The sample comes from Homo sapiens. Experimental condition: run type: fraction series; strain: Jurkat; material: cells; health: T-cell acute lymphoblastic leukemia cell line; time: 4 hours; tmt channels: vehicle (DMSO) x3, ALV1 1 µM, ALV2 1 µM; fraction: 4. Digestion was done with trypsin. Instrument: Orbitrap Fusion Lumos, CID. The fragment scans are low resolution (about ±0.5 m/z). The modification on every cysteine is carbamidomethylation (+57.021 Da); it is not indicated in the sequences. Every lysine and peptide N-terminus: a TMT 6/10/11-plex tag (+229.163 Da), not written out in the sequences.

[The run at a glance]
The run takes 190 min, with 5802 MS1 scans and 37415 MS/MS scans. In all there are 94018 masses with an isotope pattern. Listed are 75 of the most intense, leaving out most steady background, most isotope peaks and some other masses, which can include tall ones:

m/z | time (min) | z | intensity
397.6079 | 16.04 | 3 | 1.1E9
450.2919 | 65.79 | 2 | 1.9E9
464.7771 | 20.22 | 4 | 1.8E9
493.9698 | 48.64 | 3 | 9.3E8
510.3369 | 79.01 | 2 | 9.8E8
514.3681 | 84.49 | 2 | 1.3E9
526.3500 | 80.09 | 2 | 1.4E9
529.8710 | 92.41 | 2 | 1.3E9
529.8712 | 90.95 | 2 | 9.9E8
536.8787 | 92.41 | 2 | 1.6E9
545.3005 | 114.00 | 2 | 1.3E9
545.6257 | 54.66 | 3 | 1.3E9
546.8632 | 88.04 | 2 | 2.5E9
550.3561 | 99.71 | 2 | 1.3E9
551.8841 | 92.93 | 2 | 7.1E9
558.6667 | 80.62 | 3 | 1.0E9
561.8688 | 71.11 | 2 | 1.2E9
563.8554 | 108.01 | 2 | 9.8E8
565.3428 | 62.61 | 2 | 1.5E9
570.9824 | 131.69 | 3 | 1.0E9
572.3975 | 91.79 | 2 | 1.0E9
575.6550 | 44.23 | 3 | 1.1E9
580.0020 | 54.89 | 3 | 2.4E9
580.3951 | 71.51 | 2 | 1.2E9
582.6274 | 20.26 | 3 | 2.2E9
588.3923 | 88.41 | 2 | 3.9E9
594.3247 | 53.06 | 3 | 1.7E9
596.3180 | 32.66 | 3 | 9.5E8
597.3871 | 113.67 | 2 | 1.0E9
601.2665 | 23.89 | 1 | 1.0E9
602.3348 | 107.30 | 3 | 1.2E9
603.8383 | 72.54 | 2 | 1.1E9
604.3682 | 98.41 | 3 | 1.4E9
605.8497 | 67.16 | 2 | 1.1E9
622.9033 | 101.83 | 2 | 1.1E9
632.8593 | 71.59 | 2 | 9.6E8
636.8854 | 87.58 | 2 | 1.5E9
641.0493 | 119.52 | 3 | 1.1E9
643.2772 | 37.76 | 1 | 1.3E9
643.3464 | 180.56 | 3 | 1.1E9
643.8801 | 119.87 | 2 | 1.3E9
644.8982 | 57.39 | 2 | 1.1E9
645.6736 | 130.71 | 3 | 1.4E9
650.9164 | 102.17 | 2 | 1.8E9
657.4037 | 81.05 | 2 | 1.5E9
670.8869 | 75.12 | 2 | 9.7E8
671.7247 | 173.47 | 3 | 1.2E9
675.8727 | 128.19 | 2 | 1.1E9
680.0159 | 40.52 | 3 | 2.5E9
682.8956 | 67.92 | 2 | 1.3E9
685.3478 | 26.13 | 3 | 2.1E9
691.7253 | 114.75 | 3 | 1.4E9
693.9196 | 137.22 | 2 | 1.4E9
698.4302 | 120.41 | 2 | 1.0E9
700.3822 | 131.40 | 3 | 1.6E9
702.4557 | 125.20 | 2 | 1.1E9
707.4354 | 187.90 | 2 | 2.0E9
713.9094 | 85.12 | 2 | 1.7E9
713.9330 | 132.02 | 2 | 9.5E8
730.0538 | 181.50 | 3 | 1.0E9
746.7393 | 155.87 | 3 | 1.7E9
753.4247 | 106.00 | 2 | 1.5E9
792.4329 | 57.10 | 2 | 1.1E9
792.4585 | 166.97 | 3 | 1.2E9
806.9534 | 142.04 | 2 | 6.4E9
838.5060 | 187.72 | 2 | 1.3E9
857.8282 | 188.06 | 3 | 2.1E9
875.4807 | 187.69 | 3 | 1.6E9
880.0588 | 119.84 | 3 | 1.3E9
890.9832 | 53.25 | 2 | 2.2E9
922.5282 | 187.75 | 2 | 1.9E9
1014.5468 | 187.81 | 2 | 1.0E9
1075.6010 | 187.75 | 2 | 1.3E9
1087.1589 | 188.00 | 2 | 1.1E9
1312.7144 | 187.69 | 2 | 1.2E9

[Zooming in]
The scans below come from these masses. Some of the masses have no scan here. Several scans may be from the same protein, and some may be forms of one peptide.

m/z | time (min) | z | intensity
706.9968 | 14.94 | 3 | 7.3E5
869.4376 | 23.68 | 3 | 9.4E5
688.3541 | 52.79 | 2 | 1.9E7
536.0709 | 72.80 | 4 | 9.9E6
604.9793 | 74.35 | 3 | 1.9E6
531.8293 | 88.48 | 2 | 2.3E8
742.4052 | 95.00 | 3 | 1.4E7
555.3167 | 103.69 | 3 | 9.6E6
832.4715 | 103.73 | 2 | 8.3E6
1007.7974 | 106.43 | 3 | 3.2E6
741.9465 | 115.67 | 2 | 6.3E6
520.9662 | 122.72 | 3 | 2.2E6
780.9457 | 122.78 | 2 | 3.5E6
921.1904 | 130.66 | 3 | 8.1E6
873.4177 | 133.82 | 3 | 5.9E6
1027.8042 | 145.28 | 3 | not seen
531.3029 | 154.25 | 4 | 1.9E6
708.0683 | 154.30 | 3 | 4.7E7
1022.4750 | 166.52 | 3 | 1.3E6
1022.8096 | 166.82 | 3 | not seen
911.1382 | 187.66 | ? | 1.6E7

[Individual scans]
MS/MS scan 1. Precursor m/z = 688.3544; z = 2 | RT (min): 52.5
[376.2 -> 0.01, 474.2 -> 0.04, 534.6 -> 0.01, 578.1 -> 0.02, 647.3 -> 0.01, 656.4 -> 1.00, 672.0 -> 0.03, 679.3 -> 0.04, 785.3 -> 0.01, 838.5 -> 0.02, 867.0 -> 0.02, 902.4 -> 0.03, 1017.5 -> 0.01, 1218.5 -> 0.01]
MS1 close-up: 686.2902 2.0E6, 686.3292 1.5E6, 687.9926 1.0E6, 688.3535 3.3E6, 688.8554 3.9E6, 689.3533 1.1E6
Proposed peptides: {"EDFTM[+15.9949]MK": "toss-up, 50%", "EDFTMM[+15.9949]K": "long shot, 35%"}
Localization is not certain.
Peak labels (best match):
376.2: y1+
474.2: b2+
679.3: prec-H2O++
902.4: y5+

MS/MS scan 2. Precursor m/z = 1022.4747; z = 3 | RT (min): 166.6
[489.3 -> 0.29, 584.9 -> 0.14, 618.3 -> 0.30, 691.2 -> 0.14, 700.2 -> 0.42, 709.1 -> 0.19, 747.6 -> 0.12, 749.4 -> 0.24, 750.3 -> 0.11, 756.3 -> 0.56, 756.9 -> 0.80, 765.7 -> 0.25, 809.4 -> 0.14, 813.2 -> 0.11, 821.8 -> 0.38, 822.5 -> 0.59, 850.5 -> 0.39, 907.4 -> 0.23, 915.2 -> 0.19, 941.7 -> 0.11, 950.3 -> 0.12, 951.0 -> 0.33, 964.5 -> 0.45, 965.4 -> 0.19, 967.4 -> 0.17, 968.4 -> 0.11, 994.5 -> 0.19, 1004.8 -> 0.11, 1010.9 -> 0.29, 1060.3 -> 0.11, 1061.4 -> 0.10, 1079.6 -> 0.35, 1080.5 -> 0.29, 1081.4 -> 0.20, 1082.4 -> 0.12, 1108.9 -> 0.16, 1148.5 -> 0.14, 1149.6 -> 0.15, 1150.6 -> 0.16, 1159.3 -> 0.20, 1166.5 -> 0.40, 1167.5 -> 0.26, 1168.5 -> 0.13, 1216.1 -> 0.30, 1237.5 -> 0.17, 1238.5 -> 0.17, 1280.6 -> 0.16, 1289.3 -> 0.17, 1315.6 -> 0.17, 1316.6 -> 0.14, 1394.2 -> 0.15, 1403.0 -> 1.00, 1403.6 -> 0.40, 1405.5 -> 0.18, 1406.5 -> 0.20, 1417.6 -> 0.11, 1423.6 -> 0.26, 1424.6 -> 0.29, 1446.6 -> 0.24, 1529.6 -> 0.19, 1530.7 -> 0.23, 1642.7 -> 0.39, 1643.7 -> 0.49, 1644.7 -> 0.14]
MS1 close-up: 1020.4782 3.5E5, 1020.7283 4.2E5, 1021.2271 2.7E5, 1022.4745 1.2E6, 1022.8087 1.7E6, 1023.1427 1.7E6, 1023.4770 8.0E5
Proposed peptides: {"MMSTESANSFTLIGEASDGGTMENLSR": "near certain, 99%"}
Peak labels:
489.3: y4+
618.3: y5+
749.4: y6+
750.3: y6+ isotope
809.4: b5+
821.8: b13++
850.5: b14++ or y7+
907.4: y8+
915.2: b15++
964.5: y9+
965.4: y9+ isotope
967.4: b7+
968.4: b7+ isotope
1079.6: y10+
1080.5: y10+ isotope
1159.3: b21++
1166.5: y11+
1167.5: y11+ isotope
1237.5: y12+
1289.3: b23++
1315.6: b10+
1316.6: b10+ isotope
1403.0: b25++
1423.6: y14+
1424.6: y14+ isotope
1446.6: b26++
1529.6: b12+
1642.7: b13+
1643.7: b13+ isotope

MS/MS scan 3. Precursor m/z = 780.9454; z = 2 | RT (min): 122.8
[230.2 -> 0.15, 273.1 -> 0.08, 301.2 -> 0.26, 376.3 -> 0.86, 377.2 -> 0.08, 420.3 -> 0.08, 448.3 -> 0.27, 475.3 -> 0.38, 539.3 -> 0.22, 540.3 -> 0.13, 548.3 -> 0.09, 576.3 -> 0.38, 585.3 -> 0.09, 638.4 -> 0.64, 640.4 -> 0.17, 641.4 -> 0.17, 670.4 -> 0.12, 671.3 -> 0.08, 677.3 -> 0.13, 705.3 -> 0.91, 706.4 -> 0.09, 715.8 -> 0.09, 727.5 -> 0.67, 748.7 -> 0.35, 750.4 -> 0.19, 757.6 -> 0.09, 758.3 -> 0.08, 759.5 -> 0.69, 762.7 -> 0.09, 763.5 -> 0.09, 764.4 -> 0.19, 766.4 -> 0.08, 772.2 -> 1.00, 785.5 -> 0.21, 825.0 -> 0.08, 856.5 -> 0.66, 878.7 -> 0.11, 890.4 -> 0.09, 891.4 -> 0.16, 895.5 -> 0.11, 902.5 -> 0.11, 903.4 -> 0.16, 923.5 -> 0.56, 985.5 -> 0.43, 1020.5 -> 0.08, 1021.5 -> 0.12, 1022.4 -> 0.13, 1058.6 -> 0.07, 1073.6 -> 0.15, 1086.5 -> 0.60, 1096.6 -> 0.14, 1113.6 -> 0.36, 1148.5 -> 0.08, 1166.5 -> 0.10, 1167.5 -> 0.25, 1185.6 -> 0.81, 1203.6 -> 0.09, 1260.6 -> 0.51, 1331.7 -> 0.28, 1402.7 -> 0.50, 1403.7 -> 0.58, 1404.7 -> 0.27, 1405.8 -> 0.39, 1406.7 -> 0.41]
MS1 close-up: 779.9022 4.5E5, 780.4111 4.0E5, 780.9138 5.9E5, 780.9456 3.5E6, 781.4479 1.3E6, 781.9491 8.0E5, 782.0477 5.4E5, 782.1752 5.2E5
Proposed peptides: {"AFQEAFYVK": "near certain, 99%"}
Peak labels:
273.1: a1+
301.2: b1+
376.3: y1+
377.2: y1+ isotope
420.3: a2+
448.3: b2+
475.3: y2+
548.3: a3+
576.3: b3+
638.4: y3+
677.3: a4+
705.3: b4+
706.4: b4+ isotope
758.3: b5-H2O+
772.2: prec-H2O++
785.5: y4+
856.5: y5+
895.5: a6+
923.5: b6+
985.5: y6+
1058.6: a7+
1086.5: b7+
1096.6: y7-NH3+
1113.6: y7+
1167.5: b8-H2O+
1185.6: b8+
1260.6: y8+

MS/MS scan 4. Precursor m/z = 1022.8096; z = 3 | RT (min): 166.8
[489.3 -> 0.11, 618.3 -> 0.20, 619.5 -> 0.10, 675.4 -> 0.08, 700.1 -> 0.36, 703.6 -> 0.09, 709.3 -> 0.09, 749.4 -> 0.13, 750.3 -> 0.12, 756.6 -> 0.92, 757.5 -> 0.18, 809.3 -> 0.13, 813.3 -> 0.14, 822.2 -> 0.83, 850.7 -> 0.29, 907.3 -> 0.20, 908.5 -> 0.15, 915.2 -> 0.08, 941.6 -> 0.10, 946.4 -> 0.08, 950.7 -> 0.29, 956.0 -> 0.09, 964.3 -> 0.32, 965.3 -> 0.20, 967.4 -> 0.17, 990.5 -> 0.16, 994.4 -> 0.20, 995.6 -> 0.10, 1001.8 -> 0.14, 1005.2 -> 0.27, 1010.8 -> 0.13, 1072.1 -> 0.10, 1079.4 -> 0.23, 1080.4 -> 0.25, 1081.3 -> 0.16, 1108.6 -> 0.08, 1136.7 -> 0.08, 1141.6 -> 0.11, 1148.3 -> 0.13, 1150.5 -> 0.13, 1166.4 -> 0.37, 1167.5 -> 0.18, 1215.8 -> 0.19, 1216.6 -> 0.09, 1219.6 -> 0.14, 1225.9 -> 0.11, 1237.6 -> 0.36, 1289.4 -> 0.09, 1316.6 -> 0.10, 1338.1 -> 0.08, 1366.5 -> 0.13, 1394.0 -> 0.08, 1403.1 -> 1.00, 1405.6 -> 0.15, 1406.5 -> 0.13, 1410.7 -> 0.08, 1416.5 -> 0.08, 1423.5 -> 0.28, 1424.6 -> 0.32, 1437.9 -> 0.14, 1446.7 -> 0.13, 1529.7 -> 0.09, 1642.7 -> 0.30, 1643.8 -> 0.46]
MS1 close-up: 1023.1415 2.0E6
Proposed peptides: {"MMSTESANSFTLIGEASDGGTMENLSR isolated at M+1": "near certain, 98%"}
Peak labels:
489.3: y4+
618.3: y5+
619.5: y5+ isotope
749.4: y6+
809.3: b5+
822.2: b13++
850.7: b14++
907.3: y8+
915.2: b15++
941.6: b16-H2O++
950.7: b16++
964.3: y9+
965.3: y9+ isotope
967.4: b7+
994.4: b17++
1079.4: y10+
1108.6: b20++
1166.4: y11+
1167.5: y11+ isotope
1237.6: y12+
1366.5: y13+
1403.1: b25++
1405.6: y14-H2O+
1406.5: y14-H2O+ isotope
1416.5: b11+
1423.5: y14+
1529.7: b12+
1642.7: b13+

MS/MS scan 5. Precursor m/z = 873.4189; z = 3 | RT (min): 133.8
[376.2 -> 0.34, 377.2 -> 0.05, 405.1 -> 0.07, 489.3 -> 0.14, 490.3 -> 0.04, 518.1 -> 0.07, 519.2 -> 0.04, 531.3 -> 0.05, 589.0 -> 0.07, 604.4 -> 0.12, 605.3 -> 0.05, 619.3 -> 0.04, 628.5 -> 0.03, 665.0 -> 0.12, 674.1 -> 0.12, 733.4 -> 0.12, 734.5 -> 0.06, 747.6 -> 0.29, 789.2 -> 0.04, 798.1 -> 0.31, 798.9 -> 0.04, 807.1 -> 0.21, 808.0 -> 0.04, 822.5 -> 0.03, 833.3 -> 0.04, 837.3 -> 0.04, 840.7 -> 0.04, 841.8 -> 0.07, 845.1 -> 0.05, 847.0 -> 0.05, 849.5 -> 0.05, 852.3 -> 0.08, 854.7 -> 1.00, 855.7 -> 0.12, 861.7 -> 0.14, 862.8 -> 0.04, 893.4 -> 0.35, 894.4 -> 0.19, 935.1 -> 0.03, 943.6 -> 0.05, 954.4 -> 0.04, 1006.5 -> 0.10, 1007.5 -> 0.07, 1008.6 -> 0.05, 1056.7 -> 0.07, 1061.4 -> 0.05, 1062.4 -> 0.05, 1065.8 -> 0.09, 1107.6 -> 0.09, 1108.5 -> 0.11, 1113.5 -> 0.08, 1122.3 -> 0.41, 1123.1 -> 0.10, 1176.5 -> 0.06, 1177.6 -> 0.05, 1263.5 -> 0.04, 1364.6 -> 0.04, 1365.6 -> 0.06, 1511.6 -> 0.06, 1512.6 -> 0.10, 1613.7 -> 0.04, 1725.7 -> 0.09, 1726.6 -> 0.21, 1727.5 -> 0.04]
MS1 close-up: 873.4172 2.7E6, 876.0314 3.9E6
Proposed peptides: {"ECGQEDLDSTFTICEDIK": "near certain, 99%"}
Peak labels:
376.2: y1+
377.2: y1+ isotope
489.3: y2+
490.3: y2+ isotope
604.4: y3+
605.3: y3+ isotope
733.4: y4+
734.5: y4+ isotope
798.1: b12-H2O++
807.1: b12++
833.3: b5+
854.7: b13-H2O++
893.4: y5+
894.4: y5+ isotope
943.6: b14++
1006.5: y6+
1007.5: y6+ isotope
1061.4: b7+
1065.8: b16++
1107.6: y7+
1113.5: b17-H2O++ or b17-NH3++
1122.3: b17++
1176.5: b8+
1177.6: b8+ isotope
1263.5: b9+
1364.6: b10+
1511.6: b11+
1725.7: b13+

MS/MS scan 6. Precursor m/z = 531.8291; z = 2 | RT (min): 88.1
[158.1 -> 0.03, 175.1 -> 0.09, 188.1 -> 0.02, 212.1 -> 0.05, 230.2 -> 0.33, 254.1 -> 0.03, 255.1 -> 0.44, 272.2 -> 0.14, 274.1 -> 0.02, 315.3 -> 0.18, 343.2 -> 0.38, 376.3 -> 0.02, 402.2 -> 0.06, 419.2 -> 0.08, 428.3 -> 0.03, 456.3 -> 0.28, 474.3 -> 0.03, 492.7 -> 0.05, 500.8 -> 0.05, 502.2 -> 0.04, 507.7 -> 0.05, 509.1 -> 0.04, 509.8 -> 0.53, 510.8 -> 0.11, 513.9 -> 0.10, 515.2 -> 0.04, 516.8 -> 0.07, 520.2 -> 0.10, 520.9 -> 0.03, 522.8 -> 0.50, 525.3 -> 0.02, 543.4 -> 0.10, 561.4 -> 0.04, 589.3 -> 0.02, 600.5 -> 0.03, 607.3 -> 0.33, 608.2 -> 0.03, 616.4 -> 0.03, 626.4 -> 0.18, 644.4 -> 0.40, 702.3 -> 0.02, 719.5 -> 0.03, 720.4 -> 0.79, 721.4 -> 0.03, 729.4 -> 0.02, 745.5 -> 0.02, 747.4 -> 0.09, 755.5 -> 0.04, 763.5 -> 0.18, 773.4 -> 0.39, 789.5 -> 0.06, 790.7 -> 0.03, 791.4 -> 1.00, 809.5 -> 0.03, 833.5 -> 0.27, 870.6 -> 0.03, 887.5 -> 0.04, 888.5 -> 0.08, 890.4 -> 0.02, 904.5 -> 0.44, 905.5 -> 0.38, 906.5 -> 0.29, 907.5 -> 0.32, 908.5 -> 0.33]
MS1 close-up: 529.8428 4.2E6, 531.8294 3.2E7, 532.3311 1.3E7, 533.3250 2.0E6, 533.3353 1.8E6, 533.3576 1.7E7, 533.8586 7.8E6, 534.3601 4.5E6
Proposed peptides: {"LLSTFPR": "near certain, 99%"}
Peak labels:
158.1: y1-NH3+
175.1: y1+
254.1: y2-H2O+
255.1: y2-NH3+
272.2: y2+
315.3: a1+
343.2: b1+
402.2: y3-NH3+
419.2: y3+
428.3: a2+
456.3: b2+
502.2: y4-H2O+
520.2: y4+
522.8: prec-H2O++
525.3: b3-H2O+
543.4: b3+
589.3: y5-H2O+
607.3: y5+
608.2: y5+ isotope
616.4: a4+
626.4: b4-H2O+
644.4: b4+
702.3: y6-H2O+
720.4: y6+
721.4: y6+ isotope
763.5: a5+
791.4: b5+
888.5: b6+

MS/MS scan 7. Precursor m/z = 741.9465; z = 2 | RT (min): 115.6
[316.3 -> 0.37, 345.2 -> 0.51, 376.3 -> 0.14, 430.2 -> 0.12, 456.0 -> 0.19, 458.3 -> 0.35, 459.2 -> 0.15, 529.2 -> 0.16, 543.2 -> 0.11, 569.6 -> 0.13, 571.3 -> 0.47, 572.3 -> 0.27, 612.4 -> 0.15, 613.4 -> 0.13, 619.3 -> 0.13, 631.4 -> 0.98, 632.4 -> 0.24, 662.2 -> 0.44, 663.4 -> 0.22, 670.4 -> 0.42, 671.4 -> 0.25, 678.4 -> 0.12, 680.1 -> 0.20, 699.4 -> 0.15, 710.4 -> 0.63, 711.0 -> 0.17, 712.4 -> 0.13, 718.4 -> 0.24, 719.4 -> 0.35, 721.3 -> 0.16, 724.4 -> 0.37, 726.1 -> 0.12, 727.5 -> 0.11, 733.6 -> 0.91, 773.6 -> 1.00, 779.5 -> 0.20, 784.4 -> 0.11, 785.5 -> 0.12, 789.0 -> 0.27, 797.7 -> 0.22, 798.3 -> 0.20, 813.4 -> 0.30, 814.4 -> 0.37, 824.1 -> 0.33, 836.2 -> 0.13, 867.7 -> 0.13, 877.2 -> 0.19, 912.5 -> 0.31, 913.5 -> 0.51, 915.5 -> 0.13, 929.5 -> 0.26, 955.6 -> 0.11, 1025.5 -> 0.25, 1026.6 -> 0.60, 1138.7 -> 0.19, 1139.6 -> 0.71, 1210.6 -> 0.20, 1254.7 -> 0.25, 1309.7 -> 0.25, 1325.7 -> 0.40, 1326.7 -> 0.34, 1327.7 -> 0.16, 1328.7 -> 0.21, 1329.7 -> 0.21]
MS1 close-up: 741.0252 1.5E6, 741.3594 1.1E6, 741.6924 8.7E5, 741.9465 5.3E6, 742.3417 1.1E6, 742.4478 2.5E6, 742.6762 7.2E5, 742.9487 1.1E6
Proposed peptides: {"DLLVNSGPLAVR": "near certain, 99%"}
Peak labels:
345.2: y3+ or b1+
430.2: a2+
458.3: y4+
459.2: y4+ isotope
571.3: b3+
612.4: y6+
670.4: b4+
699.4: y7+
784.4: b5+
813.4: y8+
912.5: y9+
1025.5: y10+ or b8+
1138.7: y11+ or b9+

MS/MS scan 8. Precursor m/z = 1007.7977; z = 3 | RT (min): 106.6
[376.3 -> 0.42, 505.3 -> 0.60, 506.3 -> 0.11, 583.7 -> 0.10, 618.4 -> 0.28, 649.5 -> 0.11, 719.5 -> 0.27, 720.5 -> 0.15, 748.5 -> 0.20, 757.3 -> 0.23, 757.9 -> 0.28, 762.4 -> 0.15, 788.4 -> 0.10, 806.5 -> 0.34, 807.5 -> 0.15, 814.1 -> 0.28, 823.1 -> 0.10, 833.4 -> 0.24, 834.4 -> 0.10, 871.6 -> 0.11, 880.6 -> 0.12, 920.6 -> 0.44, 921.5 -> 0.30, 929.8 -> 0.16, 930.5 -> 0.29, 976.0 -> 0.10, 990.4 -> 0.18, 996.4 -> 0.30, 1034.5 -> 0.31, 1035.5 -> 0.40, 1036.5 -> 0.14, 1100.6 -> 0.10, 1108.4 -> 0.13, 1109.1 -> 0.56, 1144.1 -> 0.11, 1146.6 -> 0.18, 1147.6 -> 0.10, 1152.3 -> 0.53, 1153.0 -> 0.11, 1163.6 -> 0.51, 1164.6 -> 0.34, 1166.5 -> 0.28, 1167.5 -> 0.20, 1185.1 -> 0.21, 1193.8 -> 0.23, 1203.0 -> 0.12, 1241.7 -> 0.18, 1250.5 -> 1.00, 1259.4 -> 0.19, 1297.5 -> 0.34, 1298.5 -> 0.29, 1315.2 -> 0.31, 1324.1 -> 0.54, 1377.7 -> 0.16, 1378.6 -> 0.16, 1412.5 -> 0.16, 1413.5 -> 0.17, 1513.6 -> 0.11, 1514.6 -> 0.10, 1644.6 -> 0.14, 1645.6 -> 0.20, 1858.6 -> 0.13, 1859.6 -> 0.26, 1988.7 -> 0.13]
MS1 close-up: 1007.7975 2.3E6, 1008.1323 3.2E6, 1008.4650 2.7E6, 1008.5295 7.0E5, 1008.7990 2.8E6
Proposed peptides: {"TESSQASDMMDTMDVENNSTLEK": "near certain, 99%"}
Peak labels:
376.3: y1+
505.3: y2+
506.3: y2+ isotope
618.4: y3+
649.5: b10++
719.5: y4+
720.5: y4+ isotope
748.5: b12-H2O++
757.3: b12++
762.4: b5+
788.4: y5-H2O+
806.5: y5+
807.5: y5+ isotope
814.1: b13-H2O++
823.1: b13++
833.4: b6+
834.4: b6+ isotope
871.6: b14-H2O++
880.6: b14++
920.6: y6+
921.5: y6+ isotope
929.8: b15++
1034.5: y7+
1035.5: b8+
1036.5: b8+ isotope
1108.4: b18++
1146.6: y8-NH3+
1147.6: y8-NH3+ isotope
1152.3: b19++
1163.6: y8+
1164.6: y8+ isotope
1166.5: b9+
1167.5: b9+ isotope
1203.0: b20++
1259.4: b21++
1297.5: b10+
1298.5: b10+ isotope
1377.7: y10+
1378.6: y10+ isotope
1412.5: b11+
1413.5: b11+ isotope
1513.6: b12+
1514.6: b12+ isotope
1644.6: b13+

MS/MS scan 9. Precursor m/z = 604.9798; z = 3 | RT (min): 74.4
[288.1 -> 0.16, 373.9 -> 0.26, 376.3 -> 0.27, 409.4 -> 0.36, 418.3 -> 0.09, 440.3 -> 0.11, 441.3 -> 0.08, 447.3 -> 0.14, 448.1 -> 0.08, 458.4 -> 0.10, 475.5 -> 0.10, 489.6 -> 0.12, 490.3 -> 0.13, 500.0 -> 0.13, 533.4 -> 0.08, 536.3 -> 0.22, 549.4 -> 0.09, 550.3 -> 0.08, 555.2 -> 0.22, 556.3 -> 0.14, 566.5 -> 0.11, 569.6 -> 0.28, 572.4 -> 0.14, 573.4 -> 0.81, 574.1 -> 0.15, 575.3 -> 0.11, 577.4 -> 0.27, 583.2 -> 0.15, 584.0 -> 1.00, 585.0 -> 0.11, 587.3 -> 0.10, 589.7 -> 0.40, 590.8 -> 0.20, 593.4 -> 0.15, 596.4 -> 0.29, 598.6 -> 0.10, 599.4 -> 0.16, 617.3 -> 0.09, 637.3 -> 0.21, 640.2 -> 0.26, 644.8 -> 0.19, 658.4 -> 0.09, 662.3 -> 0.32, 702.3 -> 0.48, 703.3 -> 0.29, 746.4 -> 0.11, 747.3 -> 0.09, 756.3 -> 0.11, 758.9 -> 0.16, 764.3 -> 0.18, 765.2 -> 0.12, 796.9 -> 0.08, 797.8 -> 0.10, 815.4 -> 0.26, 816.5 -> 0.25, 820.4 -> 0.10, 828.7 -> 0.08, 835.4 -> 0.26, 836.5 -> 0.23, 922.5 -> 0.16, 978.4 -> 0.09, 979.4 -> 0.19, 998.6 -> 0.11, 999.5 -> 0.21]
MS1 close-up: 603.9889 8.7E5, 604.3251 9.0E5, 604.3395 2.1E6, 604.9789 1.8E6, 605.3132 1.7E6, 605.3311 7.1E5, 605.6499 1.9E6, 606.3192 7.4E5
Proposed peptides: {"AFTQSAYLFDHQR": "near certain, 99%"}
Peak labels:
409.4: b6-H2O++
418.3: b6++
440.3: y3+
500.0: b7++
549.4: b3+
555.2: y4+
702.3: y5+
746.4: b5-H2O+
815.4: y6+
835.4: b6+
978.4: y7+
998.6: b7+

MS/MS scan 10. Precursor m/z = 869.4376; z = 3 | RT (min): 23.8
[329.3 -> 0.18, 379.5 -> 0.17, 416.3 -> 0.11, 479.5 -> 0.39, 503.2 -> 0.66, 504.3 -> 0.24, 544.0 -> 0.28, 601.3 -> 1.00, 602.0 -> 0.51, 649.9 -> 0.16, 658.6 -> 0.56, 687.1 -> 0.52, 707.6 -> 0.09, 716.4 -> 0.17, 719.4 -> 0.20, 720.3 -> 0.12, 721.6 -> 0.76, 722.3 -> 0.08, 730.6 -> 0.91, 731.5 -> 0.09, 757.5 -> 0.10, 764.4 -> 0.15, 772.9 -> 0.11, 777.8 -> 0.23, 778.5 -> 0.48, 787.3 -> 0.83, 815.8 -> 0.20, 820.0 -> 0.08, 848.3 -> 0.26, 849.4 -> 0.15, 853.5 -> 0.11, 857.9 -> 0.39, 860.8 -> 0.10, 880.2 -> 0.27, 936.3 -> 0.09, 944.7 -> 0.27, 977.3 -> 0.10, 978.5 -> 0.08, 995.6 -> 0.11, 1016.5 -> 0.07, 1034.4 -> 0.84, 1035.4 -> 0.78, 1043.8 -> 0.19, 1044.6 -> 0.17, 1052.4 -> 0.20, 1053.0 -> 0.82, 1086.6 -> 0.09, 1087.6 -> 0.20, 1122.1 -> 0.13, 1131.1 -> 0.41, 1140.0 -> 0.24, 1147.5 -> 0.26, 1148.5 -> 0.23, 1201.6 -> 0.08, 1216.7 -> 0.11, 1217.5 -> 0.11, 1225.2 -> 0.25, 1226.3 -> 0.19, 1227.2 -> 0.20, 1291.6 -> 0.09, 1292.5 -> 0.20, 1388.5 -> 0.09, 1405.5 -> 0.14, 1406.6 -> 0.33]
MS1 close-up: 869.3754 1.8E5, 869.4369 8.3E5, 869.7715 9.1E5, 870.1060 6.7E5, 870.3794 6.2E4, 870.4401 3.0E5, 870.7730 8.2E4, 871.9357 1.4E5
Proposed peptides: {"KAVAEEDNGSIGEETDSSPGR": "near certain, 99%"}
Peak labels:
329.3: y3+
379.5: b3++
416.3: y4+
479.5: b5++
503.2: y5+
504.3: y5+ isotope
544.0: b6++
601.3: b7++ or y6-NH3+
658.6: b8++ or b2+
687.1: b9++
719.4: y7+
720.3: y7+ isotope
721.6: b10-H2O++
730.6: b10++
757.5: b3+
787.3: b11++
815.8: b12++
848.3: y8+
849.4: y8+ isotope
880.2: b13++
944.7: b14++
977.3: y9+
978.5: y9+ isotope
1016.5: y10-H2O+
1034.4: y10+
1053.0: b16++
1086.6: b6+
1140.0: b18++
1147.5: y11+
1148.5: y11+ isotope
1201.6: b7+
1216.7: b20++
1217.5: y12-NH3+
1291.6: y13+
1405.5: y14+

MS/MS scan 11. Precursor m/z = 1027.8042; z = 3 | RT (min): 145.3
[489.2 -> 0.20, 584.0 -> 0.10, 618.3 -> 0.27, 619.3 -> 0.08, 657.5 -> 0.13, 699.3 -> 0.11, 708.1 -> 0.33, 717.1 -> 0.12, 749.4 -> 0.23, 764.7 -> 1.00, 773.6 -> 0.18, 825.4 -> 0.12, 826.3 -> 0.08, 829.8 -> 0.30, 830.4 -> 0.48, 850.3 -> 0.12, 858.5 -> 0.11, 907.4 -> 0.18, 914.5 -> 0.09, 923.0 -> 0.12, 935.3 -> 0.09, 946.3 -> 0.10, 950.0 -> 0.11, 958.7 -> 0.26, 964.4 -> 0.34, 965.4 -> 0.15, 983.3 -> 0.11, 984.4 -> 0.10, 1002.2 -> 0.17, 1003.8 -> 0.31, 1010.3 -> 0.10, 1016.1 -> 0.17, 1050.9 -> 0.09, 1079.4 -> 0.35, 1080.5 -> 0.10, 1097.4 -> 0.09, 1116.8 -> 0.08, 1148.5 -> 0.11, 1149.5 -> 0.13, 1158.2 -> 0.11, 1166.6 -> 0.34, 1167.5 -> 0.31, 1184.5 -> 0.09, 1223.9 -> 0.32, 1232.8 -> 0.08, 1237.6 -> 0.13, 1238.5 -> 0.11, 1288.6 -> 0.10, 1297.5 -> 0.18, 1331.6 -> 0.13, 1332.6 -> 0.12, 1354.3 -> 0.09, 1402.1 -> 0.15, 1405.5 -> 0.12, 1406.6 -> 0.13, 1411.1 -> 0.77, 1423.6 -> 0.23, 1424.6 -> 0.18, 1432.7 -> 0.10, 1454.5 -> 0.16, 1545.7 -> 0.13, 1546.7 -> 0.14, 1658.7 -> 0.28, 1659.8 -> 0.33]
Compared with scan 2, the neutral mass is about 15.99 Da heavier. Shared peaks include that scan's y5+, y6+, y8+, y9+, y10+, y11+, y12+ and y14+. Moved by the same mass, divided by the ion's charge: that scan's b7+ to 983.3, b10+ to 1331.6, b12+ to 1545.7, b13+ to 1658.7, b13++ to 829.8.
Proposed peptides: {"MM[+15.9949]STESANSFTLIGEASDGGTMENLSR": "very likely, 85%", "M[+15.9949]MSTESANSFTLIGEASDGGTMENLSR": "long shot, 15%"}
Localization is not certain.
Peak labels (best match):
489.2: y4+
618.3: y5+
749.4: y6+
825.4: b5+ or y16++
829.8: b13++
850.3: y7+
858.5: b14++
907.4: y8+
923.0: b15++
958.7: b16++
964.4: y9+
983.3: b7+
1002.2: b17++
1079.4: y10+
1097.4: b8+
1148.5: y11-H2O+
1149.5: y11-NH3+
1158.2: b21-H2O++
1166.6: y11+
1167.5: y11+ isotope
1184.5: b9+
1232.8: b22++
1237.6: y12+
1238.5: y12+ isotope
1331.6: b10+
1332.6: b10+ isotope
1354.3: b24++
1405.5: y14-H2O+
1406.6: y14-NH3+
1411.1: b25++
1423.6: y14+
1424.6: y14+ isotope
1432.7: b11+
1545.7: b12+
1546.7: b12+ isotope
1658.7: b13+
1659.8: b13+ isotope

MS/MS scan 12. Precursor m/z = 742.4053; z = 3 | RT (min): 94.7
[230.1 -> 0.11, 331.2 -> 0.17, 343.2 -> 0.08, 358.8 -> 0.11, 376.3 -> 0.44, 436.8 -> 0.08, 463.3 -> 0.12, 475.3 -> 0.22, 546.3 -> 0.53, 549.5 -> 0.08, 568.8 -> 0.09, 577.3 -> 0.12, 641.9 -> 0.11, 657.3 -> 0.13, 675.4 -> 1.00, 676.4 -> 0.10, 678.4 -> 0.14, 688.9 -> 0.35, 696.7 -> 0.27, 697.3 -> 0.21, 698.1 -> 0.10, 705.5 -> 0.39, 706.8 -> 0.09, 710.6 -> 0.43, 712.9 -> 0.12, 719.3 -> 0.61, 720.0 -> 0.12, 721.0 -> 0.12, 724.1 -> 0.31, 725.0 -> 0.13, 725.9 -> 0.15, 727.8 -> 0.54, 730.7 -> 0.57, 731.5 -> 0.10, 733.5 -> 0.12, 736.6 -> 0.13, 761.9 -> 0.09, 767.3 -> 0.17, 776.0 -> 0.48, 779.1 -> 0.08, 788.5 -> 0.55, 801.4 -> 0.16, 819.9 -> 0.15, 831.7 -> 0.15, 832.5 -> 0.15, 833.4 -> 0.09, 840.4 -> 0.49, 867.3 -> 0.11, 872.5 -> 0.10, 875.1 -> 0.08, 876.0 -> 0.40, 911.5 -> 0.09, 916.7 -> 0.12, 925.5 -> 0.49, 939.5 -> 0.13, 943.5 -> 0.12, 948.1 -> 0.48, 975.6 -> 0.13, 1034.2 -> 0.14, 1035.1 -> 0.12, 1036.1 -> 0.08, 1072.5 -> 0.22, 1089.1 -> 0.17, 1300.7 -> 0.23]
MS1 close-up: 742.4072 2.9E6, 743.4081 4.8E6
Proposed peptides: {"TPLMEAAENNHLEAVK": "near certain, 99%"}
Peak labels:
331.2: b1+
376.3: y1+
475.3: y2+
546.3: y3+
577.3: y8++
641.9: y9++ or b10-H2O++
675.4: y4+
676.4: y4+ isotope
712.9: y11++
719.3: b11++
736.6: prec-H2O+++
776.0: b12++
788.5: y5+
801.4: b5+
840.4: b13++
872.5: b6+
876.0: b14++
925.5: y6+ or b15++
943.5: b7+
948.1: y15++
1072.5: b8+
1300.7: b10+

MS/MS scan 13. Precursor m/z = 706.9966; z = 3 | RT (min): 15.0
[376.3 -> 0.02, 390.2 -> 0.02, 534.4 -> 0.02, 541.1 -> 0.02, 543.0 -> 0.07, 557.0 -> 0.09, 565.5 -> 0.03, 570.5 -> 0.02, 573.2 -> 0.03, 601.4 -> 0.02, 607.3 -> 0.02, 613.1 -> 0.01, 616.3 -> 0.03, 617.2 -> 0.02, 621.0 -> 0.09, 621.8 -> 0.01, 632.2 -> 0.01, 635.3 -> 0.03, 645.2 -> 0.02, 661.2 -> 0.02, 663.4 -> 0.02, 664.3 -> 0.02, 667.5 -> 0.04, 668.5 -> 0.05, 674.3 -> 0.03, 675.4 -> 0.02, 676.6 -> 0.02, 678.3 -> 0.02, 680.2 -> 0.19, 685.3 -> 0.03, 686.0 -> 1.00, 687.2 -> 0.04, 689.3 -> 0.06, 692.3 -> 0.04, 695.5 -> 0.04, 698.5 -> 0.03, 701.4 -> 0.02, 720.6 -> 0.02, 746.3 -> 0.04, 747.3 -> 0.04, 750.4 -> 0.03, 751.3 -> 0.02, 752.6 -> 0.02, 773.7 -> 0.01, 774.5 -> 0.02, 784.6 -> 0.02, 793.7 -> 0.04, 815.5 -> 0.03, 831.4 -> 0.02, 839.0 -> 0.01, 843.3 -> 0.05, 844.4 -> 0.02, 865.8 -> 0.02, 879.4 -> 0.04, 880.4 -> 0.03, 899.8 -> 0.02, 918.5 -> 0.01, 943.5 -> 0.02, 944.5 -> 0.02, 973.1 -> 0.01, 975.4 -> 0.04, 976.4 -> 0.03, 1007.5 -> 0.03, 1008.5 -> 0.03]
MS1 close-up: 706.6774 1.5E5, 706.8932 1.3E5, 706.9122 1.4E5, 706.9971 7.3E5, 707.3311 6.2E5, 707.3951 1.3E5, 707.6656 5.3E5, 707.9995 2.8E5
Proposed peptides: {"CPESQSGHQESEVLM[+15.9949]R": "near certain, 99%"}
Peak labels:
557.0: b8++
616.3: b3+
621.0: b9++
750.4: y6+
879.4: y7+
880.4: y7+ isotope
975.4: b7+
976.4: b7+ isotope
1007.5: y8+
1008.5: y8+ isotope

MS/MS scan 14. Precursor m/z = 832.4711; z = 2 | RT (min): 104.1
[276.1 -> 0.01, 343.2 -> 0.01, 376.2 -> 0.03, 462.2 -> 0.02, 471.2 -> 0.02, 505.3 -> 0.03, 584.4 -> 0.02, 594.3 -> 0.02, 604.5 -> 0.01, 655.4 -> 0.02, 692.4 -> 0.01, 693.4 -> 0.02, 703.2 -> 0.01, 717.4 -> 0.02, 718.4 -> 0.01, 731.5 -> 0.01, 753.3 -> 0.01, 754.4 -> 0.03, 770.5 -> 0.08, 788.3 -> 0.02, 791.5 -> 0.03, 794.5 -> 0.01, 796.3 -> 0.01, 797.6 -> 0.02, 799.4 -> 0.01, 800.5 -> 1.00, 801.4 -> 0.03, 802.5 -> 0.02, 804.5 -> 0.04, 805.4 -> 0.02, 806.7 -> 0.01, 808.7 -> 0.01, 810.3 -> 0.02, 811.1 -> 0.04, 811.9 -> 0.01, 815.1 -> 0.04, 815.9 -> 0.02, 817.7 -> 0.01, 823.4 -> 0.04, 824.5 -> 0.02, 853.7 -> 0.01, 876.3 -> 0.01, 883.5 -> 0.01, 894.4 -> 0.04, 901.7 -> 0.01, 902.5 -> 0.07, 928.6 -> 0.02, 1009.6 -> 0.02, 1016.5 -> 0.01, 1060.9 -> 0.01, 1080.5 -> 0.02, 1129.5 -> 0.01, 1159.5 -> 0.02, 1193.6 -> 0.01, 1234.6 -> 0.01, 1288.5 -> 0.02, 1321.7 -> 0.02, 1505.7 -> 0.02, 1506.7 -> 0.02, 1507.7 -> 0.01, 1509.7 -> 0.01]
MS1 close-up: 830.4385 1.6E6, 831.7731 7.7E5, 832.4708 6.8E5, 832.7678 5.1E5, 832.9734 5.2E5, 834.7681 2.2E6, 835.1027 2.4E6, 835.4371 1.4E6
Proposed peptides: {"IQIADLM[+15.9949]EEK": "very likely, 90%"}
Peak labels:
376.2: y1+
505.3: y2+
655.4: b4+
770.5: b5+
823.4: prec-H2O++
894.4: y5+
1288.5: b9+

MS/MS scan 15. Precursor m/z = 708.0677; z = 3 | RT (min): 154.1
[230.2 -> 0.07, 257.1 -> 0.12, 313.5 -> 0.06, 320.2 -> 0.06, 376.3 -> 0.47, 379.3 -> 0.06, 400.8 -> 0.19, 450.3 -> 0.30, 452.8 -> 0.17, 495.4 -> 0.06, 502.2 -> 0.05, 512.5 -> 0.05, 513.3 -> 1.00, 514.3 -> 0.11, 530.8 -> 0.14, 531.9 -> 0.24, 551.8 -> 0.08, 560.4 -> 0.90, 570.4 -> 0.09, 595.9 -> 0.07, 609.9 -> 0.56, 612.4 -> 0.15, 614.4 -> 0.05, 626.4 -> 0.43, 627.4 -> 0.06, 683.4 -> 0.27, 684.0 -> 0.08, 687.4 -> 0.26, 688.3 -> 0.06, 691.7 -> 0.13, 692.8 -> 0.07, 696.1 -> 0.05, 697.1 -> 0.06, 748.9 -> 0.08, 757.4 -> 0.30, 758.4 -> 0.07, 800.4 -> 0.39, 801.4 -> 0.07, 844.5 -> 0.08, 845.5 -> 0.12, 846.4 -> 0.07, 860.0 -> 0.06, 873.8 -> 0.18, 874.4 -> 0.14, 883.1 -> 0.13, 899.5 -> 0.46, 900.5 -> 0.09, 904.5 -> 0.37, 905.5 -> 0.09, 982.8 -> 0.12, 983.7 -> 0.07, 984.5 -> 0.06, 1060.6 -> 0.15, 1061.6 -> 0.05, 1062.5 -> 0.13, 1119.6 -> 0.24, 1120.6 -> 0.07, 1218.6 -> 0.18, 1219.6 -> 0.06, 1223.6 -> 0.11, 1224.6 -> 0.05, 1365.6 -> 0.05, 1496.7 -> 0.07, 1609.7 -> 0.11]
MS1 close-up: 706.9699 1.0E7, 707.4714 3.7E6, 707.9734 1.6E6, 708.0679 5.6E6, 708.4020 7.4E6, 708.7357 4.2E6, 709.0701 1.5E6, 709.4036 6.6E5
Proposed peptides: {"QASGNIVYGVFMLHK": "near certain, 99%"}
Peak labels:
257.1: y2++
376.3: y1+
379.3: y4++
400.8: b6++
450.3: b7++
452.8: y5++
495.4: y2-H2O+
502.2: y6++
513.3: y2+
514.3: y2+ isotope
530.8: y7++
531.9: b8++
560.4: b9++
609.9: b10++
612.4: y8++
626.4: y3+
627.4: y3+ isotope
683.4: b11++
687.4: b5+
688.3: b5+ isotope
748.9: b12++
757.4: y4+
758.4: y4+ isotope
800.4: b6+
801.4: b6+ isotope
873.8: b14++ or y14-H2O++
883.1: y14++
899.5: b7+
900.5: b7+ isotope
904.5: y5+
905.5: y5+ isotope
1060.6: y7+
1061.6: y7+ isotope
1062.5: b8+
1119.6: b9+
1120.6: b9+ isotope
1218.6: b10+
1219.6: b10+ isotope
1223.6: y8+
1224.6: y8+ isotope
1365.6: b11+
1496.7: b12+
1609.7: b13+

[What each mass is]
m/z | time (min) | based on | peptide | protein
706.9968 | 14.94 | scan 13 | CPESQSGHQESEVLM[+15.9949]R | SP100
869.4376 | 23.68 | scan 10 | KAVAEEDNGSIGEETDSSPGR | STIM1
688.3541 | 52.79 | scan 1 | EDFTM[+15.9949]MK (site uncertain) | GYS1
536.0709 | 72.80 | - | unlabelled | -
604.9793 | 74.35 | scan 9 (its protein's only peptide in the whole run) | AFTQSAYLFDHQR | ZNF197 (rests on one peptide)
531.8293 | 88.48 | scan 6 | LLSTFPR | FAF1
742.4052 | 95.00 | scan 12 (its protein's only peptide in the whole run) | TPLMEAAENNHLEAVK | EHMT1 (rests on one peptide)
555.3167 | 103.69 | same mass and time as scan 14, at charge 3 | IQIADLM[+15.9949]EEK | IFI16 (or a close relative)
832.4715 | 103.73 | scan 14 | IQIADLM[+15.9949]EEK | IFI16 (or a close relative)
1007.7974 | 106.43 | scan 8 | TESSQASDMMDTMDVENNSTLEK | SP100 (or a close relative)
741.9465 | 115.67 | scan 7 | DLLVNSGPLAVR | KIF18A
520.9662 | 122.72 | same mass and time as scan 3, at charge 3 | AFQEAFYVK | FAF1
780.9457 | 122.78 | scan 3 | AFQEAFYVK | FAF1
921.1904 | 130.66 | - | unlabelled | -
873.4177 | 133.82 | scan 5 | ECGQEDLDSTFTICEDIK | KIF18A
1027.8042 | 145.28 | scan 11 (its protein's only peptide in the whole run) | MM[+15.9949]STESANSFTLIGEASDGGTMENLSR (site uncertain) | BECN1 (rests on one peptide)
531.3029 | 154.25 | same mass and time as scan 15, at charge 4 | QASGNIVYGVFMLHK | IFI16
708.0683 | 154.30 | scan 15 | QASGNIVYGVFMLHK | IFI16
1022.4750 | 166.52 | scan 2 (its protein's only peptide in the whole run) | MMSTESANSFTLIGEASDGGTMENLSR | BECN1 (rests on one peptide)
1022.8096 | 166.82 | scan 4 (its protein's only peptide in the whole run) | MMSTESANSFTLIGEASDGGTMENLSR isolated at M+1 | BECN1 (rests on one peptide)
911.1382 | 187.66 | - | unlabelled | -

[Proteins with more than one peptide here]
- Scans 3 and 6: 2 peptides of FAS-associated factor 1 (FAF1, Q9UNN5). These scans cover residues 360-368 and 615-621 of its 650 residues.
- Scans 5 and 7: 2 peptides of Kinesin-like protein KIF18A (KIF18A, Q8NI77). These scans cover residues 169-180 and 760-777 of its 898 residues.
- Scans 8 and 13: 2 peptides of Isoform Sp100-C of Nuclear autoantigen Sp-100 (SP100, P23497-4). These scans cover residues 506-528 and 754-769 of its 885 residues. 1 of the peptides could also come from a close relative.
- Scans 14 and 15: 2 peptides of Gamma-interferon-inducible protein 16 (IFI16, Q16666). These scans cover residues 46-55 and 310-324 of its 785 residues. 1 of the peptides could also come from a close relative.